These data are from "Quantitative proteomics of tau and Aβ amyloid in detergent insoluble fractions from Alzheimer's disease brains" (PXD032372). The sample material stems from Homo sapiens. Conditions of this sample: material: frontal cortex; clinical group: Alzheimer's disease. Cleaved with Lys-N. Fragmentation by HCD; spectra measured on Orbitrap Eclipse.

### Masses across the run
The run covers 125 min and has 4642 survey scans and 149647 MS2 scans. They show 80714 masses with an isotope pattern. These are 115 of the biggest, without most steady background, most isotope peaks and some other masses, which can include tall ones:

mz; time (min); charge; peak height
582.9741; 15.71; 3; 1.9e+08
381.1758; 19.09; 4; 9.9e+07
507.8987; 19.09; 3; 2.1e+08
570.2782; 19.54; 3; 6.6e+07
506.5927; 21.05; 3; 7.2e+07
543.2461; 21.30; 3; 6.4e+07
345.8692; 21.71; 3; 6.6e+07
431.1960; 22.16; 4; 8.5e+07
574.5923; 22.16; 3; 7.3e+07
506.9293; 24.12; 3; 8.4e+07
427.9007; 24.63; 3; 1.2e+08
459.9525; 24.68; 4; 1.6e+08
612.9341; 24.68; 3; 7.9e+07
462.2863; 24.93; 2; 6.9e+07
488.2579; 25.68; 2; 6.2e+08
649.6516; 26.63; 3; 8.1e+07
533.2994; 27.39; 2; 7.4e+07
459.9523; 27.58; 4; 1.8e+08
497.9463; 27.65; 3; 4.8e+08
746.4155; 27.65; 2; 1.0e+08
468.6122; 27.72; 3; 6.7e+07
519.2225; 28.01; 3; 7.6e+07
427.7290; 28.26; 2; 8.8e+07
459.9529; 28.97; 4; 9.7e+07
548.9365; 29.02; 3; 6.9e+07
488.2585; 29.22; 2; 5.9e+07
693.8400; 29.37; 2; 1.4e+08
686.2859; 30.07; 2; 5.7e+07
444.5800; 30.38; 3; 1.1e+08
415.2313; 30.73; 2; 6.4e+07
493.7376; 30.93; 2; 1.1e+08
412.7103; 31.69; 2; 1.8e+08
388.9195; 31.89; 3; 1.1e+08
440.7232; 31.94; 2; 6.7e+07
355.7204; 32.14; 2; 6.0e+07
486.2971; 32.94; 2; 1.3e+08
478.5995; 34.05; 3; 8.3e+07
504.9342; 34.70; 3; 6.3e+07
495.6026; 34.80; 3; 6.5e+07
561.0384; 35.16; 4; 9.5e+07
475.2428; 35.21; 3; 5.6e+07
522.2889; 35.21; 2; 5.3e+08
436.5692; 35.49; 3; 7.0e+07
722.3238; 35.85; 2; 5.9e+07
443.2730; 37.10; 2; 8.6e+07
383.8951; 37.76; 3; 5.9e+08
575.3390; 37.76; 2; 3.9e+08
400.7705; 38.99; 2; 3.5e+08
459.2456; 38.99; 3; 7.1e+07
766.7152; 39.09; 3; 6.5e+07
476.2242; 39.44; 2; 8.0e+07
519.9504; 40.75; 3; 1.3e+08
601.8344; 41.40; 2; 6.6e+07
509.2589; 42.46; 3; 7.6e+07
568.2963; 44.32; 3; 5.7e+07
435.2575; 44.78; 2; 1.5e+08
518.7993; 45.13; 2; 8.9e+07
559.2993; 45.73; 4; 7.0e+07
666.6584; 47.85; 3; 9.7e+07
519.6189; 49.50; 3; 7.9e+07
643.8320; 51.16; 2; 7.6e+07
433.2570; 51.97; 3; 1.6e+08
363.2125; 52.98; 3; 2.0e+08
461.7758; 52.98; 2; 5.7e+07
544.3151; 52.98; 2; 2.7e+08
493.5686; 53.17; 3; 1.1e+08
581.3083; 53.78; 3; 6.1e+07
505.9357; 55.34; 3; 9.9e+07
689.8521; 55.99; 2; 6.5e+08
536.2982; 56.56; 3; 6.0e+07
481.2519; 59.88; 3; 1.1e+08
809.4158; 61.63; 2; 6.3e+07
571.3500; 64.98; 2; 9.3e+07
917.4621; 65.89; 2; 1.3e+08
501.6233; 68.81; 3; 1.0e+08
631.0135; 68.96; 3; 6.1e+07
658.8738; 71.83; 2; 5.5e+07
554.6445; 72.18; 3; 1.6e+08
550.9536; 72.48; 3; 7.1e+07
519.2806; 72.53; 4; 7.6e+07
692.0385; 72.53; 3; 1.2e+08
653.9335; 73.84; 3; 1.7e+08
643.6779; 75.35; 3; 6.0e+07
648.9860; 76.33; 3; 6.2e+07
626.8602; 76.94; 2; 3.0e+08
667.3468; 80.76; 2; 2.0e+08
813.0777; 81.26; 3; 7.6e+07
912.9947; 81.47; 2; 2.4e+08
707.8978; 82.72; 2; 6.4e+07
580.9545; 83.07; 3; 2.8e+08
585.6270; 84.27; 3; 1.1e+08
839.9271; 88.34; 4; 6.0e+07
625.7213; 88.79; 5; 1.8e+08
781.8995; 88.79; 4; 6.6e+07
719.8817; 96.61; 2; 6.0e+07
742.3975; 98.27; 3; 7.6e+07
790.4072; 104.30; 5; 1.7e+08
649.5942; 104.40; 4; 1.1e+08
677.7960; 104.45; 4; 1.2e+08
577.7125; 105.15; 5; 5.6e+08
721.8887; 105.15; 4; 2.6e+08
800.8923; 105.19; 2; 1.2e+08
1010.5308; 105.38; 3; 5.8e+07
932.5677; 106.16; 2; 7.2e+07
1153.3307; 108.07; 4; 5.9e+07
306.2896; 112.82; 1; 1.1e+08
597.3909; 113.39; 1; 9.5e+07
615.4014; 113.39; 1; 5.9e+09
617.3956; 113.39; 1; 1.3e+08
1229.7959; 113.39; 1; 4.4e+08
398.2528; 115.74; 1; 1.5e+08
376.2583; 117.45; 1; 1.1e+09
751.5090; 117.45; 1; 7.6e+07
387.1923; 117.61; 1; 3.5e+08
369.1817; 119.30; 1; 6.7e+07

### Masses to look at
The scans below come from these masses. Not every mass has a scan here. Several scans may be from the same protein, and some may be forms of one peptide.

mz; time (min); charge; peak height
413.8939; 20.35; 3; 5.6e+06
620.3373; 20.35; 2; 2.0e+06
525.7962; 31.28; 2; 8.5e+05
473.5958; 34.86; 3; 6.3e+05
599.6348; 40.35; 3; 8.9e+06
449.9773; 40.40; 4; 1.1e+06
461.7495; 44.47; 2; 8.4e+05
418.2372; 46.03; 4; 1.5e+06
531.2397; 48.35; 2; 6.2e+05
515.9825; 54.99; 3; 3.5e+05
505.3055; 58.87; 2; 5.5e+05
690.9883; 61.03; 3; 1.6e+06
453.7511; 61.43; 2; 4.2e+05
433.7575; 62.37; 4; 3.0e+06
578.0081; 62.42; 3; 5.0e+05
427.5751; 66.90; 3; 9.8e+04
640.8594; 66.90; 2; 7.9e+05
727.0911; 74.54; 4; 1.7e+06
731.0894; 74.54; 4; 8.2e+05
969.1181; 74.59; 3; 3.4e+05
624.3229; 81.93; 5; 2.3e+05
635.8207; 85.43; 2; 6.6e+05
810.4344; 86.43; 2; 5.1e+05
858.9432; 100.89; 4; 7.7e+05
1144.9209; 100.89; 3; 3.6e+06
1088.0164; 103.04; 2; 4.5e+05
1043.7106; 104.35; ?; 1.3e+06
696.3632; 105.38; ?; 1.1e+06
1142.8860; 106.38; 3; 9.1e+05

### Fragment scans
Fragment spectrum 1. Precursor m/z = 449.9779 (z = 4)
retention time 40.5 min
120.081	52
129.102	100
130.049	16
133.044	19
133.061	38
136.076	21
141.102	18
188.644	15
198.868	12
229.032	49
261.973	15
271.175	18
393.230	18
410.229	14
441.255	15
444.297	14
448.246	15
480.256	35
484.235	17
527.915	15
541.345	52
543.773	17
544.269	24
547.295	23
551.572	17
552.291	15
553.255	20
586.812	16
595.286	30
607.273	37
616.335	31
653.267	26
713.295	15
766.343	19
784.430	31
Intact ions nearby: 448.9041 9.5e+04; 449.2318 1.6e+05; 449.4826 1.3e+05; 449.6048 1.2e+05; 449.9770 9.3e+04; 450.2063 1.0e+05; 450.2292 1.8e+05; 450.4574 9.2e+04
Assigned peaks:
120.081 → imm. F
271.175 → y(5)²⁺
444.297 → y(4)
541.345 → y(5)
547.295 → y(10)²⁺
586.812 → y(11)-H2O²⁺
607.273 → b(5)
784.430 → y(7)
Peptide call: KFESDPATHNEPGVRL, 90%

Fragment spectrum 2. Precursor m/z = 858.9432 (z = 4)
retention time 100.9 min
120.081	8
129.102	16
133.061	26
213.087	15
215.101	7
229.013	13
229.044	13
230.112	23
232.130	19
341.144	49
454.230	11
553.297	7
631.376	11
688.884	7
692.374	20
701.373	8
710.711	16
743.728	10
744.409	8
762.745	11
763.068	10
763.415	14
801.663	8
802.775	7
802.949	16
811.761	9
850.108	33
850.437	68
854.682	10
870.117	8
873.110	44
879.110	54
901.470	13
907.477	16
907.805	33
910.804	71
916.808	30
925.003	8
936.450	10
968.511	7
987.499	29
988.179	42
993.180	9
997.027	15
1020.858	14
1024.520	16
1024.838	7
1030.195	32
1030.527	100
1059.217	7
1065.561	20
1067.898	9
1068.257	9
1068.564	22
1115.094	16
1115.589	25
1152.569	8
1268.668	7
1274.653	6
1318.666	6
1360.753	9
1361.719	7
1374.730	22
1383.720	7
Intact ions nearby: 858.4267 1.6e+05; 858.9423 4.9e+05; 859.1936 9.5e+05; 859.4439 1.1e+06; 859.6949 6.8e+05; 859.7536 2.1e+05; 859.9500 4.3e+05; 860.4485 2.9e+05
Assigned peaks:
120.081 → imm. F
133.061 → y(1)
215.101 → y(2)-NH3
232.130 → y(2)
341.144 → internal PDQ
454.230 → internal LPDQ
553.297 → internal PDQLV
710.711 → b(20)³⁺
743.728 → b(21)³⁺
762.745 → b(22)³⁺
763.415 → b(8)-NH3
811.761 → b(23)³⁺
850.108 → b(24)³⁺
850.437 → b(24)³⁺ iso1
854.682 → p-NH3⁴⁺
879.110 → b(25)³⁺
916.808 → b(26)³⁺
925.003 → b(17)²⁺
968.511 → b(18)²⁺
987.499 → b(28)³⁺
997.027 → b(19)²⁺
1030.195 → b(29)³⁺
1030.527 → b(29)³⁺ iso1
1065.561 → b(20)²⁺
1067.898 → b(30)³⁺
1115.094 → b(21)²⁺
1115.589 → b(21)²⁺ iso1
1152.569 → b(11)
1274.653 → b(24)²⁺
1318.666 → y(24)-NH3²⁺
1374.730 → b(26)²⁺
Peptide call: (+42.01)-AVAVGRPSNEELRNLSLSGHVGFDSLPDQLVN, 90%

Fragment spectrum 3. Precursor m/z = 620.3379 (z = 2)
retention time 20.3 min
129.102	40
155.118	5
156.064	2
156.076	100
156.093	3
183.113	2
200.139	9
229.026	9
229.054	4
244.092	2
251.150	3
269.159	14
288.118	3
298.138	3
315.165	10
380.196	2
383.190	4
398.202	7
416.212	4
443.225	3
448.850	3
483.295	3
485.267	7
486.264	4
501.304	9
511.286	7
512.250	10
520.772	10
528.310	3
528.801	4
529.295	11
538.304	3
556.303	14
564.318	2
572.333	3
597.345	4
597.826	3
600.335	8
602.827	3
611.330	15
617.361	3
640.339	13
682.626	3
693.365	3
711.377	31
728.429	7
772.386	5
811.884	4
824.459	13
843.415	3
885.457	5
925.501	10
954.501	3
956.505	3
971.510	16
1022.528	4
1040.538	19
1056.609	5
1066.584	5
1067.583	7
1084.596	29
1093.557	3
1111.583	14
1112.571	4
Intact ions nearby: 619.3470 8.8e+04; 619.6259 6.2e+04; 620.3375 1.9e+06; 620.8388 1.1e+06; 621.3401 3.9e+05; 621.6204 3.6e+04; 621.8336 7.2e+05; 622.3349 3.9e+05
Assigned peaks:
156.076 → y(1)
183.113 → b(2)-NH3
200.139 → b(2)
244.092 → internal NE
251.150 → y(2)-H2O
269.159 → y(2)
288.118 → internal ADT
298.138 → b(3)-NH3
315.165 → b(3)
380.196 → y(3)-H2O
398.202 → y(3)
416.212 → b(4)
443.225 → internal AKNE
485.267 → internal KNEL
486.264 → b(9)²⁺
501.304 → a(5)
511.286 → b(5)-H2O
512.250 → y(4)
520.772 → y(9)²⁺
529.295 → b(5)
600.335 → b(6)
611.330 → p-H2O²⁺
640.339 → y(5)
693.365 → y(6)-H2O
711.377 → y(6)
728.429 → b(7)
824.459 → y(7)
925.501 → y(8)
971.510 → b(9)
1022.528 → y(9)-H2O
1040.538 → y(9)
1056.609 → a(10)
1066.584 → b(10)-H2O
1067.583 → b(10)-NH3
1084.596 → b(10)
1093.557 → y(10)-H2O
1111.583 → y(10)
Peptide call: KADTIAKNELH, 99%

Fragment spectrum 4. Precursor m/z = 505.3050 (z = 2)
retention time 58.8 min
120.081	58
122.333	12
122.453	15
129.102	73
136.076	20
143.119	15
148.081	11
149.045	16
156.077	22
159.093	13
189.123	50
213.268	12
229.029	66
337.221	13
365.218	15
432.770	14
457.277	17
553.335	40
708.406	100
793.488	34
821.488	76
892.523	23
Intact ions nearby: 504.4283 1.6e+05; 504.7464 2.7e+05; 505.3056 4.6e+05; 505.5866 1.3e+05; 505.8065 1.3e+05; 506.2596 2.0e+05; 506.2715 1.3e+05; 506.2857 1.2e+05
Assigned peaks:
189.123 → y(2)
365.218 → internal LPPG
457.277 → b(4)
553.335 → y(6)
708.406 → b(7)
793.488 → a(8)
821.488 → b(8)
892.523 → b(9)
Peptide call: KQSLPPGLAV, 90%

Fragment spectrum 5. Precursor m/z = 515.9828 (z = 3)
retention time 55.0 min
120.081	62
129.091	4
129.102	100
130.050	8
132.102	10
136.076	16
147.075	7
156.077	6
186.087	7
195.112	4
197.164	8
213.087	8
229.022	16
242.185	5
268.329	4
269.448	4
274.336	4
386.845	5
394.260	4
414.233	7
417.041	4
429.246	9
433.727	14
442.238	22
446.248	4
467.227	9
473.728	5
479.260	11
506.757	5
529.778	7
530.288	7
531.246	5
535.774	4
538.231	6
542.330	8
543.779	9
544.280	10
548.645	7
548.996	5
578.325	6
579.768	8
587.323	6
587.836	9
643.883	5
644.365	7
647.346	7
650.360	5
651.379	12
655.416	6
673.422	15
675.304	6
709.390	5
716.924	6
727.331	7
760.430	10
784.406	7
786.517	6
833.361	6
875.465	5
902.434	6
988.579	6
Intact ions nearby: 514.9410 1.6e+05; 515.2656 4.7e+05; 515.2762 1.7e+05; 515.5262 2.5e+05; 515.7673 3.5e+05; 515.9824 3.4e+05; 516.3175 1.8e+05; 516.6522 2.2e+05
Assigned peaks:
132.102 → y(1)
136.076 → imm. Y
242.185 → b(2)
578.325 → b(11)-H2O²⁺
587.323 → b(11)²⁺
643.883 → y(12)-H2O²⁺
644.365 → y(12)-NH3²⁺
647.346 → b(6)
651.379 → b(12)²⁺
655.416 → y(6)-H2O
673.422 → y(6)
760.430 → b(7)
Peptide call: KIGQGYLIKDGKLI, 90%

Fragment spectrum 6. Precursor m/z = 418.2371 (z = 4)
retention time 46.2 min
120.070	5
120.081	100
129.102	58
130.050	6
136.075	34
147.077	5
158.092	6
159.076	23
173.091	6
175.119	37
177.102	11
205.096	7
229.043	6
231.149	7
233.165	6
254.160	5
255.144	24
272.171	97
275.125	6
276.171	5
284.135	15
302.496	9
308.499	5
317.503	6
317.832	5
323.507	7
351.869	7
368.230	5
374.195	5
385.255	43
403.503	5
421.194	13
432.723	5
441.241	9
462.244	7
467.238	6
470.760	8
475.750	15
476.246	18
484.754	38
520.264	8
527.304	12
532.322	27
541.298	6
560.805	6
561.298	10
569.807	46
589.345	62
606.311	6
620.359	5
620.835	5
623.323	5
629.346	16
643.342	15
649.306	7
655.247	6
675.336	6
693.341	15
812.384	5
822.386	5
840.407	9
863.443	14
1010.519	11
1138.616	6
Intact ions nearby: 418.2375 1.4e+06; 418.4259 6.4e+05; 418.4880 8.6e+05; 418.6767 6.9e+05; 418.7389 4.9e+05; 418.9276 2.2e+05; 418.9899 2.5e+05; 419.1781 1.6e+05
Assigned peaks:
120.081 → imm. F
158.092 → y(1)-NH3
159.076 → internal SA
175.119 → y(1)
177.102 → internal GF-CO
205.096 → internal GF
254.160 → y(2)-H2O
255.144 → y(2)-NH3
272.171 → y(2)
276.171 → b(2)
323.507 → b(9)³⁺
368.230 → y(3)-NH3
385.255 → y(3)
432.723 → b(8)-NH3²⁺
441.241 → b(8)²⁺
475.750 → b(9)-H2O²⁺
476.246 → b(9)-NH3²⁺
484.754 → b(9)²⁺
532.322 → y(4)
541.298 → b(10)²⁺
560.805 → b(11)-H2O²⁺
561.298 → b(11)-NH3²⁺
569.807 → b(11)²⁺
589.345 → y(5)
643.342 → b(12)²⁺
1138.616 → b(11)
Peptide call: KFSAPRHGSLGFLPR, 99%

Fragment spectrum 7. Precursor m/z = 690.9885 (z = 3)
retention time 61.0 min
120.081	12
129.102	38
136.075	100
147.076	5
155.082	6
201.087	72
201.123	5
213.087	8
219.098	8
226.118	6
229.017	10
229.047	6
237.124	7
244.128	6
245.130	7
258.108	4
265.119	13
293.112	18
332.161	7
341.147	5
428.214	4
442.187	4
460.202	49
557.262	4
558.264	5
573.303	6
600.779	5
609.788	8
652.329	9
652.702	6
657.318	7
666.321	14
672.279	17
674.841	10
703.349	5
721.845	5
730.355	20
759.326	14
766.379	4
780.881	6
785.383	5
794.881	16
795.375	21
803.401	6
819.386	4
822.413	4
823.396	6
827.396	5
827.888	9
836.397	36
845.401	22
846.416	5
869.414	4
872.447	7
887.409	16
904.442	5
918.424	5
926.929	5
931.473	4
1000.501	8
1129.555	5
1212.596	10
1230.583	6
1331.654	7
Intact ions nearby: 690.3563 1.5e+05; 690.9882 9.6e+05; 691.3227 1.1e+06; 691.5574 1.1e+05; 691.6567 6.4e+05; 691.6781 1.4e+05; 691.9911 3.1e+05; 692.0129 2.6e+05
Assigned peaks:
120.081 → imm. F
136.075 → imm. Y
201.087 → y(2)-H2O
201.123 → internal SL
213.087 → internal DP
219.098 → y(2)
226.118 → b(2)-H2O
237.124 → internal TY-CO
244.128 → b(2)
245.130 → internal PF
258.108 → internal QE
265.119 → internal TY
293.112 → internal YE
332.161 → internal PFS
428.214 → internal PDSK
442.187 → b(4)-H2O
460.202 → b(4)
557.262 → b(5)
573.303 → internal PFSLQ
600.779 → b(11)-H2O²⁺
609.788 → b(11)²⁺
657.318 → b(12)-H2O²⁺
666.321 → b(12)²⁺
672.279 → b(6)
721.845 → b(13)-NH3²⁺
730.355 → b(13)²⁺
759.326 → b(7)
794.881 → b(14)²⁺
836.397 → b(15)-H2O²⁺
845.401 → b(15)²⁺
869.414 → b(8)-H2O
887.409 → b(8)
918.424 → b(16)-NH3²⁺
926.929 → b(16)²⁺
1331.654 → b(12)
Peptide call: KDTDPDSKPFSLQETYEA, 99%

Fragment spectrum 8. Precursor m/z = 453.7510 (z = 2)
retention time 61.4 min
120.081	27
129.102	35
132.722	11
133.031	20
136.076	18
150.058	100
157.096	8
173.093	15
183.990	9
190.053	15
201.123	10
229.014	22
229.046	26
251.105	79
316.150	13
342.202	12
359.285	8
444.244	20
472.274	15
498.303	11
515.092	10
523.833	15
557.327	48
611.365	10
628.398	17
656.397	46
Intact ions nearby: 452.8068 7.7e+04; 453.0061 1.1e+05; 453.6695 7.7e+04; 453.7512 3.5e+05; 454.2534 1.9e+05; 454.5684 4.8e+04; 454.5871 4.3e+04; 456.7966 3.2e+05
Assigned peaks:
150.058 → y(1)
201.123 → internal SL
251.105 → y(2)
316.150 → internal SLD
342.202 → internal LDL
444.244 → b(4)
557.327 → b(5)
628.398 → a(6)
656.397 → b(6)
Peptide call: KSLDLVTM, 99%

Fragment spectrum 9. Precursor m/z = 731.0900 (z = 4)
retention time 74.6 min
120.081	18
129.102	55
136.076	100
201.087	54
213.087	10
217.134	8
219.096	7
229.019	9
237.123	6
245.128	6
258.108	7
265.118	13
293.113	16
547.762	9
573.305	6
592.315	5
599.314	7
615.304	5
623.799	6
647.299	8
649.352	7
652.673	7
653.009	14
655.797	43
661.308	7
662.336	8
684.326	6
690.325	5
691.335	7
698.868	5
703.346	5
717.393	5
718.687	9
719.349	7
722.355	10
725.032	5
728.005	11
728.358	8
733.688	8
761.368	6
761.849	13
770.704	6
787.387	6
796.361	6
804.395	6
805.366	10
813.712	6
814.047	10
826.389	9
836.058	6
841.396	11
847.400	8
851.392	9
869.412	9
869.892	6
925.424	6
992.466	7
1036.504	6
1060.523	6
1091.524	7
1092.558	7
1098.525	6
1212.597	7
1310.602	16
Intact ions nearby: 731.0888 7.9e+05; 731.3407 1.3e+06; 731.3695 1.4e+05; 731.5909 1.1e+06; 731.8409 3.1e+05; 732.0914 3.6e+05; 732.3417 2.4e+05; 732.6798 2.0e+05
Relative to scan 7, this peptide measures about 850.39 Da heavier. The peaks in common include scan 7's y(2). Moved by the same mass, divided by the ion's charge: that scan's b(4) to 1310.602 (b(11) here), b(12)²⁺ to 1091.524 (b(19)²⁺ here).
Assigned peaks:
120.081 → imm. F
136.076 → imm. Y
201.087 → y(2)-H2O
213.087 → internal DP
217.134 → internal PF-CO
219.096 → y(2)
237.123 → internal TY-CO
245.128 → internal PF
258.108 → internal QE
265.118 → internal TY
293.113 → internal YE
547.762 → b(9)²⁺
573.305 → internal PFSLQ
647.299 → b(5)
655.797 → b(11)²⁺
661.308 → b(17)³⁺
690.325 → b(18)³⁺
691.335 → y(12)-H2O²⁺
728.005 → b(19)³⁺
761.849 → b(13)²⁺
770.704 → b(20)³⁺
796.361 → b(14)-H2O²⁺
805.366 → b(14)²⁺
813.712 → b(21)³⁺
814.047 → b(21)³⁺ iso1
847.400 → b(22)³⁺
851.392 → b(7)
869.412 → b(15)²⁺
1091.524 → b(19)²⁺
1310.602 → b(11)
Peptide call: KLEEM(+15.99)GFKDTDPDSKPFSLQETYEA, 99%

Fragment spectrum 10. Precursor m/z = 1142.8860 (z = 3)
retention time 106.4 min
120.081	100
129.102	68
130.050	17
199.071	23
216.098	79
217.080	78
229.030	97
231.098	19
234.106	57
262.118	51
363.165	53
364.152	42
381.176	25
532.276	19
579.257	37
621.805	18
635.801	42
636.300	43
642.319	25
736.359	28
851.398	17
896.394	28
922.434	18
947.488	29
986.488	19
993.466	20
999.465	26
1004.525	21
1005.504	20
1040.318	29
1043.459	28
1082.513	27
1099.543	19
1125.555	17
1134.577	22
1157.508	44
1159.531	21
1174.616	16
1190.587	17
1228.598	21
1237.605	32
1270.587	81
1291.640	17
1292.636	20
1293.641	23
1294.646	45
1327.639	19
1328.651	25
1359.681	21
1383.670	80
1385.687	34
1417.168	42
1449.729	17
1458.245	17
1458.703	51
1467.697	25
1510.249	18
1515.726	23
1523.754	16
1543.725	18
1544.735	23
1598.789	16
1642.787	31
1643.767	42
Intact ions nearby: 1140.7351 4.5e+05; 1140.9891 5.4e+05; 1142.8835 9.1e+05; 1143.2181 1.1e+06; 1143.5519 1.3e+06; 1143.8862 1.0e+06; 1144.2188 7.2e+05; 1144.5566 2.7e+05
Assigned peaks:
120.081 → imm. F
216.098 → y(2)-H2O
217.080 → y(2)-NH3
231.098 → internal ET
234.106 → y(2)
262.118 → internal FN
363.165 → y(3)-H2O
364.152 → y(3)-NH3
381.176 → y(3)
532.276 → b(5)
579.257 → b(10)²⁺
635.801 → b(11)²⁺
636.300 → b(11)²⁺ iso1
736.359 → b(7)
896.394 → b(8)
1043.459 → b(9)
1157.508 → b(10)
1228.598 → b(23)-NH3²⁺
1270.587 → b(11)
1293.641 → b(24)²⁺
1327.639 → y(12)
1328.651 → y(12) iso1
1383.670 → b(12)
1458.703 → b(27)-NH3²⁺
1523.754 → b(28)²⁺
1543.725 → b(13)
1544.735 → b(13) iso1
1598.789 → y(15)
1642.787 → b(14)
Peptide call: KSTSQGFC(+57.02)FNILC(+57.02)VGETGIGKSTLMDTLFNT, 90%

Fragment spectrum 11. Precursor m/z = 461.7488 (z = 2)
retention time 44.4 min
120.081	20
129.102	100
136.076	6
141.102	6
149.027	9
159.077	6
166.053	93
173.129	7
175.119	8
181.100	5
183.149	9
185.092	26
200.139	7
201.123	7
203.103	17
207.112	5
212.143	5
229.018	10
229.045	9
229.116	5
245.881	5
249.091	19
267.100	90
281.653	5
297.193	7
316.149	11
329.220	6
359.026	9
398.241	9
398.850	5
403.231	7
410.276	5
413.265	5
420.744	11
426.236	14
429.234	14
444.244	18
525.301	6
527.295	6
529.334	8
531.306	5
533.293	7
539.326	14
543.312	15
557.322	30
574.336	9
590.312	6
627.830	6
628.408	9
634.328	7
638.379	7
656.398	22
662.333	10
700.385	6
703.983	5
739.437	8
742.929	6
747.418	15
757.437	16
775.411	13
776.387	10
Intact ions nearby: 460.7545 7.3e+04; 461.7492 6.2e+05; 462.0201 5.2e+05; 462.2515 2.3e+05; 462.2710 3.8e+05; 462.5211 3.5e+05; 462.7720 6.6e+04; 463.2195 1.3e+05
Relative to scan 8, this peptide measures about 16.00 Da heavier. Shared peaks include scan 8's b(4), b(5) and b(6). Moved by the same mass: scan 8's y(1) to 166.053, y(2) to 267.100.
Assigned peaks:
166.053 → y(1)
173.129 → internal SL-CO
201.123 → internal SL
203.103 → y(2)-CH4SO
229.116 → internal LD
249.091 → y(2)-H2O
267.100 → y(2)
316.149 → internal SLD
329.220 → b(3)
426.236 → b(4)-H2O
429.234 → internal SLDL
444.244 → b(4)
529.334 → a(5)
539.326 → b(5)-H2O
557.322 → b(5)
638.379 → b(6)-H2O
656.398 → b(6)
739.437 → b(7)-H2O
757.437 → b(7)
776.387 → y(7)-H2O
Peptide call: KSLDLVTM(+15.99), 99%

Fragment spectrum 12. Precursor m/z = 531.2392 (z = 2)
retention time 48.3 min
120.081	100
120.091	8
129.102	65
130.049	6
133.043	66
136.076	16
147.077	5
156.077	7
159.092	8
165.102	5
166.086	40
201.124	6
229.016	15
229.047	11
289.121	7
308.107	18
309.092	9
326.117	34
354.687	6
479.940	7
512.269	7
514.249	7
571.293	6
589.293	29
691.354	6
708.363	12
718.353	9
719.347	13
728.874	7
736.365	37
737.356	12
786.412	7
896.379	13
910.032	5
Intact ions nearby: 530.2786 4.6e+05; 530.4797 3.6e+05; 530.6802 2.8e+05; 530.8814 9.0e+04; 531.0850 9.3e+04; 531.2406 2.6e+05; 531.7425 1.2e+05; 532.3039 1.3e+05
Assigned peaks:
120.081 → imm. F
133.043 → imm. C(cam)
166.086 → y(1)
308.107 → y(2)-H2O
326.117 → y(2)
589.293 → b(6)
708.363 → a(7)
718.353 → b(7)-H2O
736.365 → b(7)
Peptide call: KSTSQGFC(+57.02)F, 85%

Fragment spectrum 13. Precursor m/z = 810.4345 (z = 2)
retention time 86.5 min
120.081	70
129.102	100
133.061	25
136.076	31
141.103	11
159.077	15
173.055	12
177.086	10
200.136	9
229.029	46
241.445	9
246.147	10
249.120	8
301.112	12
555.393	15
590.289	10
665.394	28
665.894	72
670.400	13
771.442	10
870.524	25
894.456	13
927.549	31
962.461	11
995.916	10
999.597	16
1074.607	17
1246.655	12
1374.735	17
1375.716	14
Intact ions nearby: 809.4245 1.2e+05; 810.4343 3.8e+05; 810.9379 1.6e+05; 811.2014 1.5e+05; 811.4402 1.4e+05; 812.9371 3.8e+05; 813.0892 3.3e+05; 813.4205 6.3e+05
Assigned peaks:
120.081 → imm. F
133.061 → y(1)
246.147 → y(2)
301.112 → internal GDQ
555.393 → b(5)
870.524 → b(8)
927.549 → b(9)
1074.607 → b(10)
1246.655 → b(12)
1374.735 → b(13)
Peptide call: KLTIVDTVGFGDQIN, 99%

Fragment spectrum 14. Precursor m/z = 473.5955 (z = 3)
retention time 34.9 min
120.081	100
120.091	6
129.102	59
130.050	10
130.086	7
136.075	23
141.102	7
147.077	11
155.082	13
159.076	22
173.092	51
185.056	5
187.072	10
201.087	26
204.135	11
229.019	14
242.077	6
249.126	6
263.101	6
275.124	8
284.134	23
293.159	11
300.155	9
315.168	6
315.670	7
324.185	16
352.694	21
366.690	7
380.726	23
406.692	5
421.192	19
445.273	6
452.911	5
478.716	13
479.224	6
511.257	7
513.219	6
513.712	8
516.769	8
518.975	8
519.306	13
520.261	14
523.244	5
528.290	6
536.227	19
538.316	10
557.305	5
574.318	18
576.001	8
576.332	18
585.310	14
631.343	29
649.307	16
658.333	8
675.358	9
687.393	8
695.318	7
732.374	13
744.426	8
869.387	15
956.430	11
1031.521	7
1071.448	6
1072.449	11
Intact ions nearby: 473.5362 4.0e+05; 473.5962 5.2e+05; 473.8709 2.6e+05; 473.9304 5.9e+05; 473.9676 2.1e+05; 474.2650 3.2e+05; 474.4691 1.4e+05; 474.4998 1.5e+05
Assigned peaks:
120.081 → imm. F
204.135 → y(1)
300.155 → internal LGE
315.168 → y(2)-NH3
445.273 → y(3)
528.290 → b(4)
574.318 → y(4)
631.343 → y(5)
658.333 → b(5)-NH3
675.358 → b(5)
744.426 → y(6)
Peptide call: KRNEFLGELQK(+57.02), 75%

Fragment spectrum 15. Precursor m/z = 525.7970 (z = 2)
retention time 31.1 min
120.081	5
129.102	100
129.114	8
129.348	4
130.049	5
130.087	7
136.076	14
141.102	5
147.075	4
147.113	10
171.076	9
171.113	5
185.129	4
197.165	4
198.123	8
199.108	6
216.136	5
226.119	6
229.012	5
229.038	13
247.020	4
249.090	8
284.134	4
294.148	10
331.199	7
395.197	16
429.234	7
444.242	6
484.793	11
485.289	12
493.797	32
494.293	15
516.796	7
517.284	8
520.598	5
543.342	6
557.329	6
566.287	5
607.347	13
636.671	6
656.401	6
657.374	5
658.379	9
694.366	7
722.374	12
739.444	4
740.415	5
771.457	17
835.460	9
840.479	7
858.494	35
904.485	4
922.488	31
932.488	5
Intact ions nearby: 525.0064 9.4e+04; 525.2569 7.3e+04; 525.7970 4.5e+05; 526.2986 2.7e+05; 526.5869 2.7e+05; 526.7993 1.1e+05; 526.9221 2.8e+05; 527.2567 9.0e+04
Against scan 11, the neutral mass is about 128.10 Da heavier. The peaks in common include scan 11's b(4), b(5) and b(6). Moved by the same mass: scan 11's y(1) to 294.148 (y(2) here), y(2) to 395.197 (y(3) here).
Assigned peaks:
129.102 → y(1)-H2O
130.087 → y(1)-NH3
147.113 → y(1)
198.123 → b(2)-H2O
199.108 → b(2)-NH3
216.136 → b(2)
294.148 → y(2)
331.199 → y(3)-CH4SO
395.197 → y(3)
429.234 → internal SLDL
444.242 → b(4)
493.797 → p-CH4SO²⁺
516.796 → p-H2O²⁺
517.284 → p-NH3²⁺
557.329 → b(5)
607.347 → y(5)
656.401 → b(6)
658.379 → y(6)-CH4SO
722.374 → y(6)
739.444 → b(7)-H2O
740.415 → b(7)-NH3
771.457 → y(7)-CH4SO
835.460 → y(7)
840.479 → b(8)-CH4SO
858.494 → y(8)-CH4SO
904.485 → b(8)
922.488 → y(8)
Peptide call: KSLDLVTM(+15.99)K, 99%

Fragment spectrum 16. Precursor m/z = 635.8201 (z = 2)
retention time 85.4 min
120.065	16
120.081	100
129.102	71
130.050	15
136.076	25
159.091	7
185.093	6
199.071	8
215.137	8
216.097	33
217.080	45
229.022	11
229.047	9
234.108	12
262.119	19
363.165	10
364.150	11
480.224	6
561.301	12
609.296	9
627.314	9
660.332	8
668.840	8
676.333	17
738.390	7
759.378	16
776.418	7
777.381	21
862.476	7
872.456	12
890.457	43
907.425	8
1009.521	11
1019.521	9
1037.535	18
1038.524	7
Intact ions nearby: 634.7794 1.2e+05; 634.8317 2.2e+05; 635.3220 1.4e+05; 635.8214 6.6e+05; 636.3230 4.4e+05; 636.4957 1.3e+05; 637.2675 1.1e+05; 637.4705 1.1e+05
Assigned peaks:
120.065 → y(1)
120.081 → imm. F
215.137 → internal TL
216.097 → y(2)-H2O
217.080 → y(2)-NH3
234.108 → y(2)
262.119 → internal FN
363.165 → y(3)-H2O
364.150 → y(3)-NH3
561.301 → b(5)
627.314 → p-NH3²⁺
676.333 → b(6)
759.378 → b(7)-H2O
777.381 → b(7)
872.456 → b(8)-H2O
890.457 → b(8)
1019.521 → b(9)-H2O
1037.535 → b(9)
Peptide call: KSTLMDTLFNT, 99%

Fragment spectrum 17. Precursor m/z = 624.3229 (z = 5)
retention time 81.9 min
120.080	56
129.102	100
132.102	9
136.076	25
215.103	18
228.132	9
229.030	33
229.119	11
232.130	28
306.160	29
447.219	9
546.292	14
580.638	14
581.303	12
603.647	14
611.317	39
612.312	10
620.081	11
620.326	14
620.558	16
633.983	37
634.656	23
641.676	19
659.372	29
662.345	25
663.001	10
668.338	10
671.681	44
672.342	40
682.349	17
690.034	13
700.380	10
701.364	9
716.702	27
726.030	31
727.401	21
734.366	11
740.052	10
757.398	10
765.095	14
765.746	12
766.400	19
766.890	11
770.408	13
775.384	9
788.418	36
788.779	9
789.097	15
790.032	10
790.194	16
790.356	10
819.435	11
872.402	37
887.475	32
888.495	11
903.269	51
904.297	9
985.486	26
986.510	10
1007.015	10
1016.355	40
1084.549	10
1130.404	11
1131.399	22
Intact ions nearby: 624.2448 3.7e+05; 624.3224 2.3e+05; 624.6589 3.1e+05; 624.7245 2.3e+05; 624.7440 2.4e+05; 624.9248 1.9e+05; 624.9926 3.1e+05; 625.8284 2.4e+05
Assigned peaks:
120.080 → imm. F
132.102 → y(1)
136.076 → imm. Y
306.160 → y(6)²⁺
580.638 → b(14)³⁺
581.303 → b(9)²⁺
611.317 → y(6)
633.983 → b(15)³⁺
671.681 → b(16)³⁺
682.349 → y(7)
701.364 → b(11)-NH3²⁺
726.030 → b(17)³⁺
757.398 → b(12)-H2O²⁺
766.400 → b(12)²⁺
1007.015 → b(16)²⁺
Peptide call: KRSLFNYHDTRIHAC(+57.02)LYFIAPTGHSL, 90%

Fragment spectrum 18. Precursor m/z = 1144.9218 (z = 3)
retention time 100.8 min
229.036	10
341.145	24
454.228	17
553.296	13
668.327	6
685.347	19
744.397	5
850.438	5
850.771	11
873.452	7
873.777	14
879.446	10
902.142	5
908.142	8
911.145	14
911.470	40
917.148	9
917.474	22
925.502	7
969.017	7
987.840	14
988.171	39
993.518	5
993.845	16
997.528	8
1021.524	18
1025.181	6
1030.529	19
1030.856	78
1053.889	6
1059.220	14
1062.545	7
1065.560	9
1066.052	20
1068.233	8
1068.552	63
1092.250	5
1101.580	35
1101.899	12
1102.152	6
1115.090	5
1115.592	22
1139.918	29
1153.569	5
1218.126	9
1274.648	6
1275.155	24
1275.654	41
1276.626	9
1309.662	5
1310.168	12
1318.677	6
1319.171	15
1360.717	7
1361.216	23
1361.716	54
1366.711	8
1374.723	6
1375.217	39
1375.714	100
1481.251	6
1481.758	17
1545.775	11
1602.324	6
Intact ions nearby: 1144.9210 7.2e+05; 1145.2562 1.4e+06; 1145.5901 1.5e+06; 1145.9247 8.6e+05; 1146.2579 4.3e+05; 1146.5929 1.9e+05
The same neutral mass as scan 2, in a different charge state and at about the same time. Recurring here: scan 2's b(20)²⁺, b(21)²⁺, b(24)²⁺ and b(26)²⁺.
Assigned peaks:
668.327 → y(6)-NH3
685.347 → y(6)
1065.560 → b(20)²⁺
1115.090 → b(21)²⁺
1274.648 → b(24)²⁺
1309.662 → b(25)-NH3²⁺
1310.168 → b(25)-NH3²⁺ iso1
1318.677 → y(24)-NH3²⁺
1319.171 → y(24)-NH3²⁺ iso1
1374.723 → b(26)²⁺
1602.324 → y(30)-NH3²⁺
Peptide call: (+42.01)-AVAVGRPSNEELRNLSLSGHVGFDSLPDQLVN, 60%

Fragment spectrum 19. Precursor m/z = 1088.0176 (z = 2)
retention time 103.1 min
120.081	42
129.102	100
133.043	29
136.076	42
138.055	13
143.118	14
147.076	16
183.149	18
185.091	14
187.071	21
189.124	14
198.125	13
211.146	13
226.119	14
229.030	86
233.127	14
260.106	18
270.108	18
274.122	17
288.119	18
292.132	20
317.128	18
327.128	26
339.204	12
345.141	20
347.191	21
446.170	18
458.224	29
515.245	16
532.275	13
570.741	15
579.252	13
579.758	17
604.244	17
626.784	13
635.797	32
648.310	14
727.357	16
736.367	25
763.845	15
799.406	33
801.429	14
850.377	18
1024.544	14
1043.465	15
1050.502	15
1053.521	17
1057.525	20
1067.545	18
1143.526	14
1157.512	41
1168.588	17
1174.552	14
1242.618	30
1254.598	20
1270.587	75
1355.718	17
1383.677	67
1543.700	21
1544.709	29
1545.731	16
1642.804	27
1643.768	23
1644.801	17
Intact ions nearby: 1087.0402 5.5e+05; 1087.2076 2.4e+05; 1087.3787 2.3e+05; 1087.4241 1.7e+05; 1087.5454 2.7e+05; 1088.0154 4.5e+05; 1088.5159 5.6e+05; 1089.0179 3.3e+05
Against scan 10, the neutral mass is about 1251.62 Da lighter. Shared peaks include that scan's b(9), b(10), b(10)²⁺, b(11), b(11)²⁺, b(12), b(13) and b(14).
Assigned peaks:
120.081 → imm. F
133.043 → imm. C(cam)
189.124 → y(2)
198.125 → b(2)-H2O
270.108 → internal GET-H2O
288.119 → internal GET
317.128 → internal C(+57.02)VG
345.141 → internal GETG
347.191 → y(4)
446.170 → internal C(+57.02)VGE
458.224 → y(5)-H2O
515.245 → b(5)-NH3
532.275 → b(5)
570.741 → b(10)-NH3²⁺
579.252 → b(10)²⁺
579.758 → b(10)²⁺ iso1
626.784 → b(11)-H2O²⁺
635.797 → b(11)²⁺
736.367 → b(7)
763.845 → b(13)-NH3²⁺
1043.465 → b(9)
1050.502 → b(19)²⁺
1157.512 → b(10)
1270.587 → b(11)
1383.677 → b(12)
1543.700 → b(13)
1544.709 → b(13) iso1
1642.804 → b(14)
1643.768 → y(15)
Peptide call: KSTSQGFC(+57.02)FNILC(+57.02)VGETGIG, 99%

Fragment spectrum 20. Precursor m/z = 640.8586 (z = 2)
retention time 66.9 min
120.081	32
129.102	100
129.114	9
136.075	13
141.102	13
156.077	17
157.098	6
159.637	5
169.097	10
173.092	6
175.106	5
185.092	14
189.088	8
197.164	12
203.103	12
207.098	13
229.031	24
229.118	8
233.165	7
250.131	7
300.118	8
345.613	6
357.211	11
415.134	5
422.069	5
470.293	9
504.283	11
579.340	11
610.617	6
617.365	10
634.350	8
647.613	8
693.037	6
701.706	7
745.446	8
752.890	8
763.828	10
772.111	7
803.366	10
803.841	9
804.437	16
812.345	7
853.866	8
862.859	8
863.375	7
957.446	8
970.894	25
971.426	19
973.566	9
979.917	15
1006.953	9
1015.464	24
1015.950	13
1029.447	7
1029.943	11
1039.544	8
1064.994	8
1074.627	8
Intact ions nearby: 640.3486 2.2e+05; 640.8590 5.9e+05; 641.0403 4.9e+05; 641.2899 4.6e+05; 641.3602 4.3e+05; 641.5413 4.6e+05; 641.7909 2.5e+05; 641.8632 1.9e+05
Assigned peaks:
120.081 → imm. F
189.088 → y(2)-H2O
207.098 → y(2)
357.211 → b(3)
470.293 → b(4)
579.340 → b(10)-H2O²⁺
745.446 → b(6)
973.566 → b(8)
1039.544 → y(9)
1074.627 → b(9)
Peptide call: KIDLKFIDTTS, 99%

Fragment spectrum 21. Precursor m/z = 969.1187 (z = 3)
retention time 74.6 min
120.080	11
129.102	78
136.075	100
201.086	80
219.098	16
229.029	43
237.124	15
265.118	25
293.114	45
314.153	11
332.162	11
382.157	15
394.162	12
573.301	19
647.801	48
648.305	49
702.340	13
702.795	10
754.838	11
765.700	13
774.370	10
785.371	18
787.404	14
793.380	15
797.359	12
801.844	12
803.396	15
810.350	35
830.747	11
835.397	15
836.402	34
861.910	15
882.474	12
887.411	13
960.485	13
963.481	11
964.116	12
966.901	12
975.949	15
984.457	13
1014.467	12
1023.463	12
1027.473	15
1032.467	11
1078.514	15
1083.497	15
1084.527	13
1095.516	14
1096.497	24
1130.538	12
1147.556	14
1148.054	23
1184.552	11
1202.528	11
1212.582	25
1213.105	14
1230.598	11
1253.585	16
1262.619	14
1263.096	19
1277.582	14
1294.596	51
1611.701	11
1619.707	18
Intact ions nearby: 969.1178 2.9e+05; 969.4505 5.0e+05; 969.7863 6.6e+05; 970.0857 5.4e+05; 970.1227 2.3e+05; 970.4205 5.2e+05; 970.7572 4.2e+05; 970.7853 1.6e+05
Relative to scan 9, this peptide measures about 16.00 Da lighter. Shared peaks include that scan's y(2). Moved by the same mass, divided by the ion's charge: that scan's b(7) to 835.397, b(11) to 1294.596, b(11)²⁺ to 647.801, b(14)²⁺ to 797.359.
Assigned peaks:
120.080 → imm. F
136.075 → imm. Y
201.086 → y(2)-H2O
219.098 → y(2)
332.162 → internal PFS
382.157 → y(3)
394.162 → internal ETY
573.301 → internal PFSLQ
647.801 → b(11)²⁺
648.305 → y(11)-NH3²⁺
702.340 → internal PFSLQE
797.359 → b(14)²⁺
835.397 → b(7)
963.481 → b(8)
1027.473 → y(18)-NH3²⁺
1078.514 → b(9)
1147.556 → b(20)²⁺
1148.054 → b(20)²⁺ iso1
1184.552 → y(10)
1253.585 → b(22)-H2O²⁺
1262.619 → b(22)²⁺
1277.582 → b(11)-NH3
1294.596 → b(11)
Peptide call: KLEEMGFKDTDPDSKPFSLQETYEA, 90%

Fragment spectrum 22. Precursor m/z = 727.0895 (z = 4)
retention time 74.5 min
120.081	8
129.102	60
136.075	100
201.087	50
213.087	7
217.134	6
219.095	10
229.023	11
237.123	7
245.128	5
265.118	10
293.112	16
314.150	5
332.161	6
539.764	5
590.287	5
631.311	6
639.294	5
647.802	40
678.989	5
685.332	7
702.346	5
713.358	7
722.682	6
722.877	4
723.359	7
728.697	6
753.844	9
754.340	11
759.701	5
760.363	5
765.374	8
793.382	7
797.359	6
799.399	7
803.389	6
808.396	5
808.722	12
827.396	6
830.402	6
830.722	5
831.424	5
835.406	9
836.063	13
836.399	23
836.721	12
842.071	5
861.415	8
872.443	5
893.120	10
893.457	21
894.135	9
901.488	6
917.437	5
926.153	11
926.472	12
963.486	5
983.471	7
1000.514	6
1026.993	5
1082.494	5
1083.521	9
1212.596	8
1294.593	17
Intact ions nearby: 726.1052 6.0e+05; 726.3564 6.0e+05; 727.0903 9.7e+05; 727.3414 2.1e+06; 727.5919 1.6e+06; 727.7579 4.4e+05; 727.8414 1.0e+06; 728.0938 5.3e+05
Same neutral mass as scan 21, at another charge and at about the same time. Recurring here: scan 21's b(7), b(8), b(11), b(11)²⁺, b(14)²⁺ and y(2).
Assigned peaks:
120.081 → imm. F
136.075 → imm. Y
201.087 → y(2)-H2O
213.087 → internal DP
217.134 → internal PF-CO
219.095 → y(2)
237.123 → internal TY-CO
245.128 → internal PF
265.118 → internal TY
293.112 → internal YE
314.150 → internal PFS-H2O
332.161 → internal PFS
539.764 → b(9)²⁺
590.287 → b(10)²⁺
631.311 → b(5)
639.294 → b(11)-NH3²⁺
647.802 → b(11)²⁺
702.346 → internal PFSLQE
722.682 → b(19)³⁺
753.844 → b(13)²⁺
754.340 → b(13)²⁺ iso1
765.374 → b(20)³⁺
797.359 → b(14)²⁺
808.396 → b(21)³⁺
835.406 → b(7)
842.071 → b(22)³⁺
861.415 → b(15)²⁺
963.486 → b(8)
983.471 → b(17)²⁺
1026.993 → b(18)²⁺
1083.521 → b(19)²⁺
1294.593 → b(11)
Peptide call: KLEEMGFKDTDPDSKPFSLQETYEA, 99%

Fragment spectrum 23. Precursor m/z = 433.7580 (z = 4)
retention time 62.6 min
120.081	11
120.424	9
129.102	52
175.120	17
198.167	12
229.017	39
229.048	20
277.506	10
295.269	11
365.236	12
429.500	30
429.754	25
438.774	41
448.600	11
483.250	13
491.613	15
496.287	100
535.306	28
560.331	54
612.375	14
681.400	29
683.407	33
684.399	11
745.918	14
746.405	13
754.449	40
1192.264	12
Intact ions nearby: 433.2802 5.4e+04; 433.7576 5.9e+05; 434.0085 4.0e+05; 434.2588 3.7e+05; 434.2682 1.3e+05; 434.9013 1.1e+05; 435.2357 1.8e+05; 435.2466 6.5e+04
Assigned peaks:
120.081 → imm. F
175.120 → y(1)
365.236 → y(6)²⁺
429.500 → p-NH3⁴⁺
429.754 → p-NH3⁴⁺ iso1
438.774 → y(7)²⁺
483.250 → b(4)-NH3
496.287 → y(8)²⁺
535.306 → y(13)³⁺
560.331 → y(9)²⁺
681.400 → y(11)²⁺
745.918 → y(12)²⁺
Peptide call: KIEEIKDFLLTARR, 99%

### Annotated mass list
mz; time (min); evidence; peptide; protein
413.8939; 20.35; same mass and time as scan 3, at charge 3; KADTIAKNELH; SEPTIN11
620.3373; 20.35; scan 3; KADTIAKNELH; SEPTIN11
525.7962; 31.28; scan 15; KSLDLVTM(+15.99)K; SEPTIN11 (or a close relative)
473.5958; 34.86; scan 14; KRNEFLGELQK(+57.02) (uncertain); SEPTIN11 (or a close relative), if the peptide is right
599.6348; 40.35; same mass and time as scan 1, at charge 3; KFESDPATHNEPGVRL; SEPTIN11
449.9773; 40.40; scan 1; KFESDPATHNEPGVRL; SEPTIN11
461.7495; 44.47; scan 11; KSLDLVTM(+15.99); SEPTIN11 (or a close relative)
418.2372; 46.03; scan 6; KFSAPRHGSLGFLPR; RPL3
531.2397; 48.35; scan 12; KSTSQGFC(+57.02)F; SEPTIN11
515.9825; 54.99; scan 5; KIGQGYLIKDGKLI; RPL3
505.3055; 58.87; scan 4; KQSLPPGLAV; RPL38
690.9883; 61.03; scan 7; KDTDPDSKPFSLQETYEA; SEPTIN11 (or a close relative)
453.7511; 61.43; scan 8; KSLDLVTM; SEPTIN11 (or a close relative)
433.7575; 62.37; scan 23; KIEEIKDFLLTARR; RPL38
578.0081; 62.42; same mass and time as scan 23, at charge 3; KIEEIKDFLLTARR; RPL38
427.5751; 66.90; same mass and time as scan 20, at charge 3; KIDLKFIDTTS; RPL3
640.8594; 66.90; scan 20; KIDLKFIDTTS; RPL3
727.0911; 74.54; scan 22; KLEEMGFKDTDPDSKPFSLQETYEA; SEPTIN11 (or a close relative)
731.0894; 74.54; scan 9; KLEEM(+15.99)GFKDTDPDSKPFSLQETYEA; SEPTIN11 (or a close relative)
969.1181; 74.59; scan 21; KLEEMGFKDTDPDSKPFSLQETYEA; SEPTIN11 (or a close relative)
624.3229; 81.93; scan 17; KRSLFNYHDTRIHAC(+57.02)LYFIAPTGHSL; SEPTIN11
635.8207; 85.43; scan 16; KSTLMDTLFNT; SEPTIN11 (or a close relative)
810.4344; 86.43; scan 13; KLTIVDTVGFGDQIN; SEPTIN11
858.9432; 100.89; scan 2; (+42.01)-AVAVGRPSNEELRNLSLSGHVGFDSLPDQLVN; SEPTIN11
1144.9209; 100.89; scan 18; (+42.01)-AVAVGRPSNEELRNLSLSGHVGFDSLPDQLVN (uncertain); SEPTIN11, if the peptide is right
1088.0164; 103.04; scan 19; KSTSQGFC(+57.02)FNILC(+57.02)VGETGIG; SEPTIN11
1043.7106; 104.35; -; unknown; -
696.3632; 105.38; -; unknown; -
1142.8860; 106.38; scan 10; KSTSQGFC(+57.02)FNILC(+57.02)VGETGIGKSTLMDTLFNT; SEPTIN11

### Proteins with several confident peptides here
- Scans 1, 2, 3, 7, 8, 9, 10, 11, 12, 13, 15, 16, 17, 19, 21 and 22: 13 peptides of Septin-11 (SEPTIN11, Q9NVA2). These scans cover residues 2-80, 95-109, 136-170, 184-194 and 301-325 of its 429 residues. 5 of the peptides could also come from a close relative. Scans 14 and 18 may belong here too.
- Scans 4 and 23: 2 peptides of Large ribosomal subunit protein eL38 (RPL38, P63173). These scans cover residues 4-17 and 57-66 of its 70 residues.
- Scans 5, 6 and 20: 3 peptides of Large ribosomal subunit protein uL3 (RPL3, P39023). These scans cover residues 5-19, 286-299 and 362-372 of its 403 residues.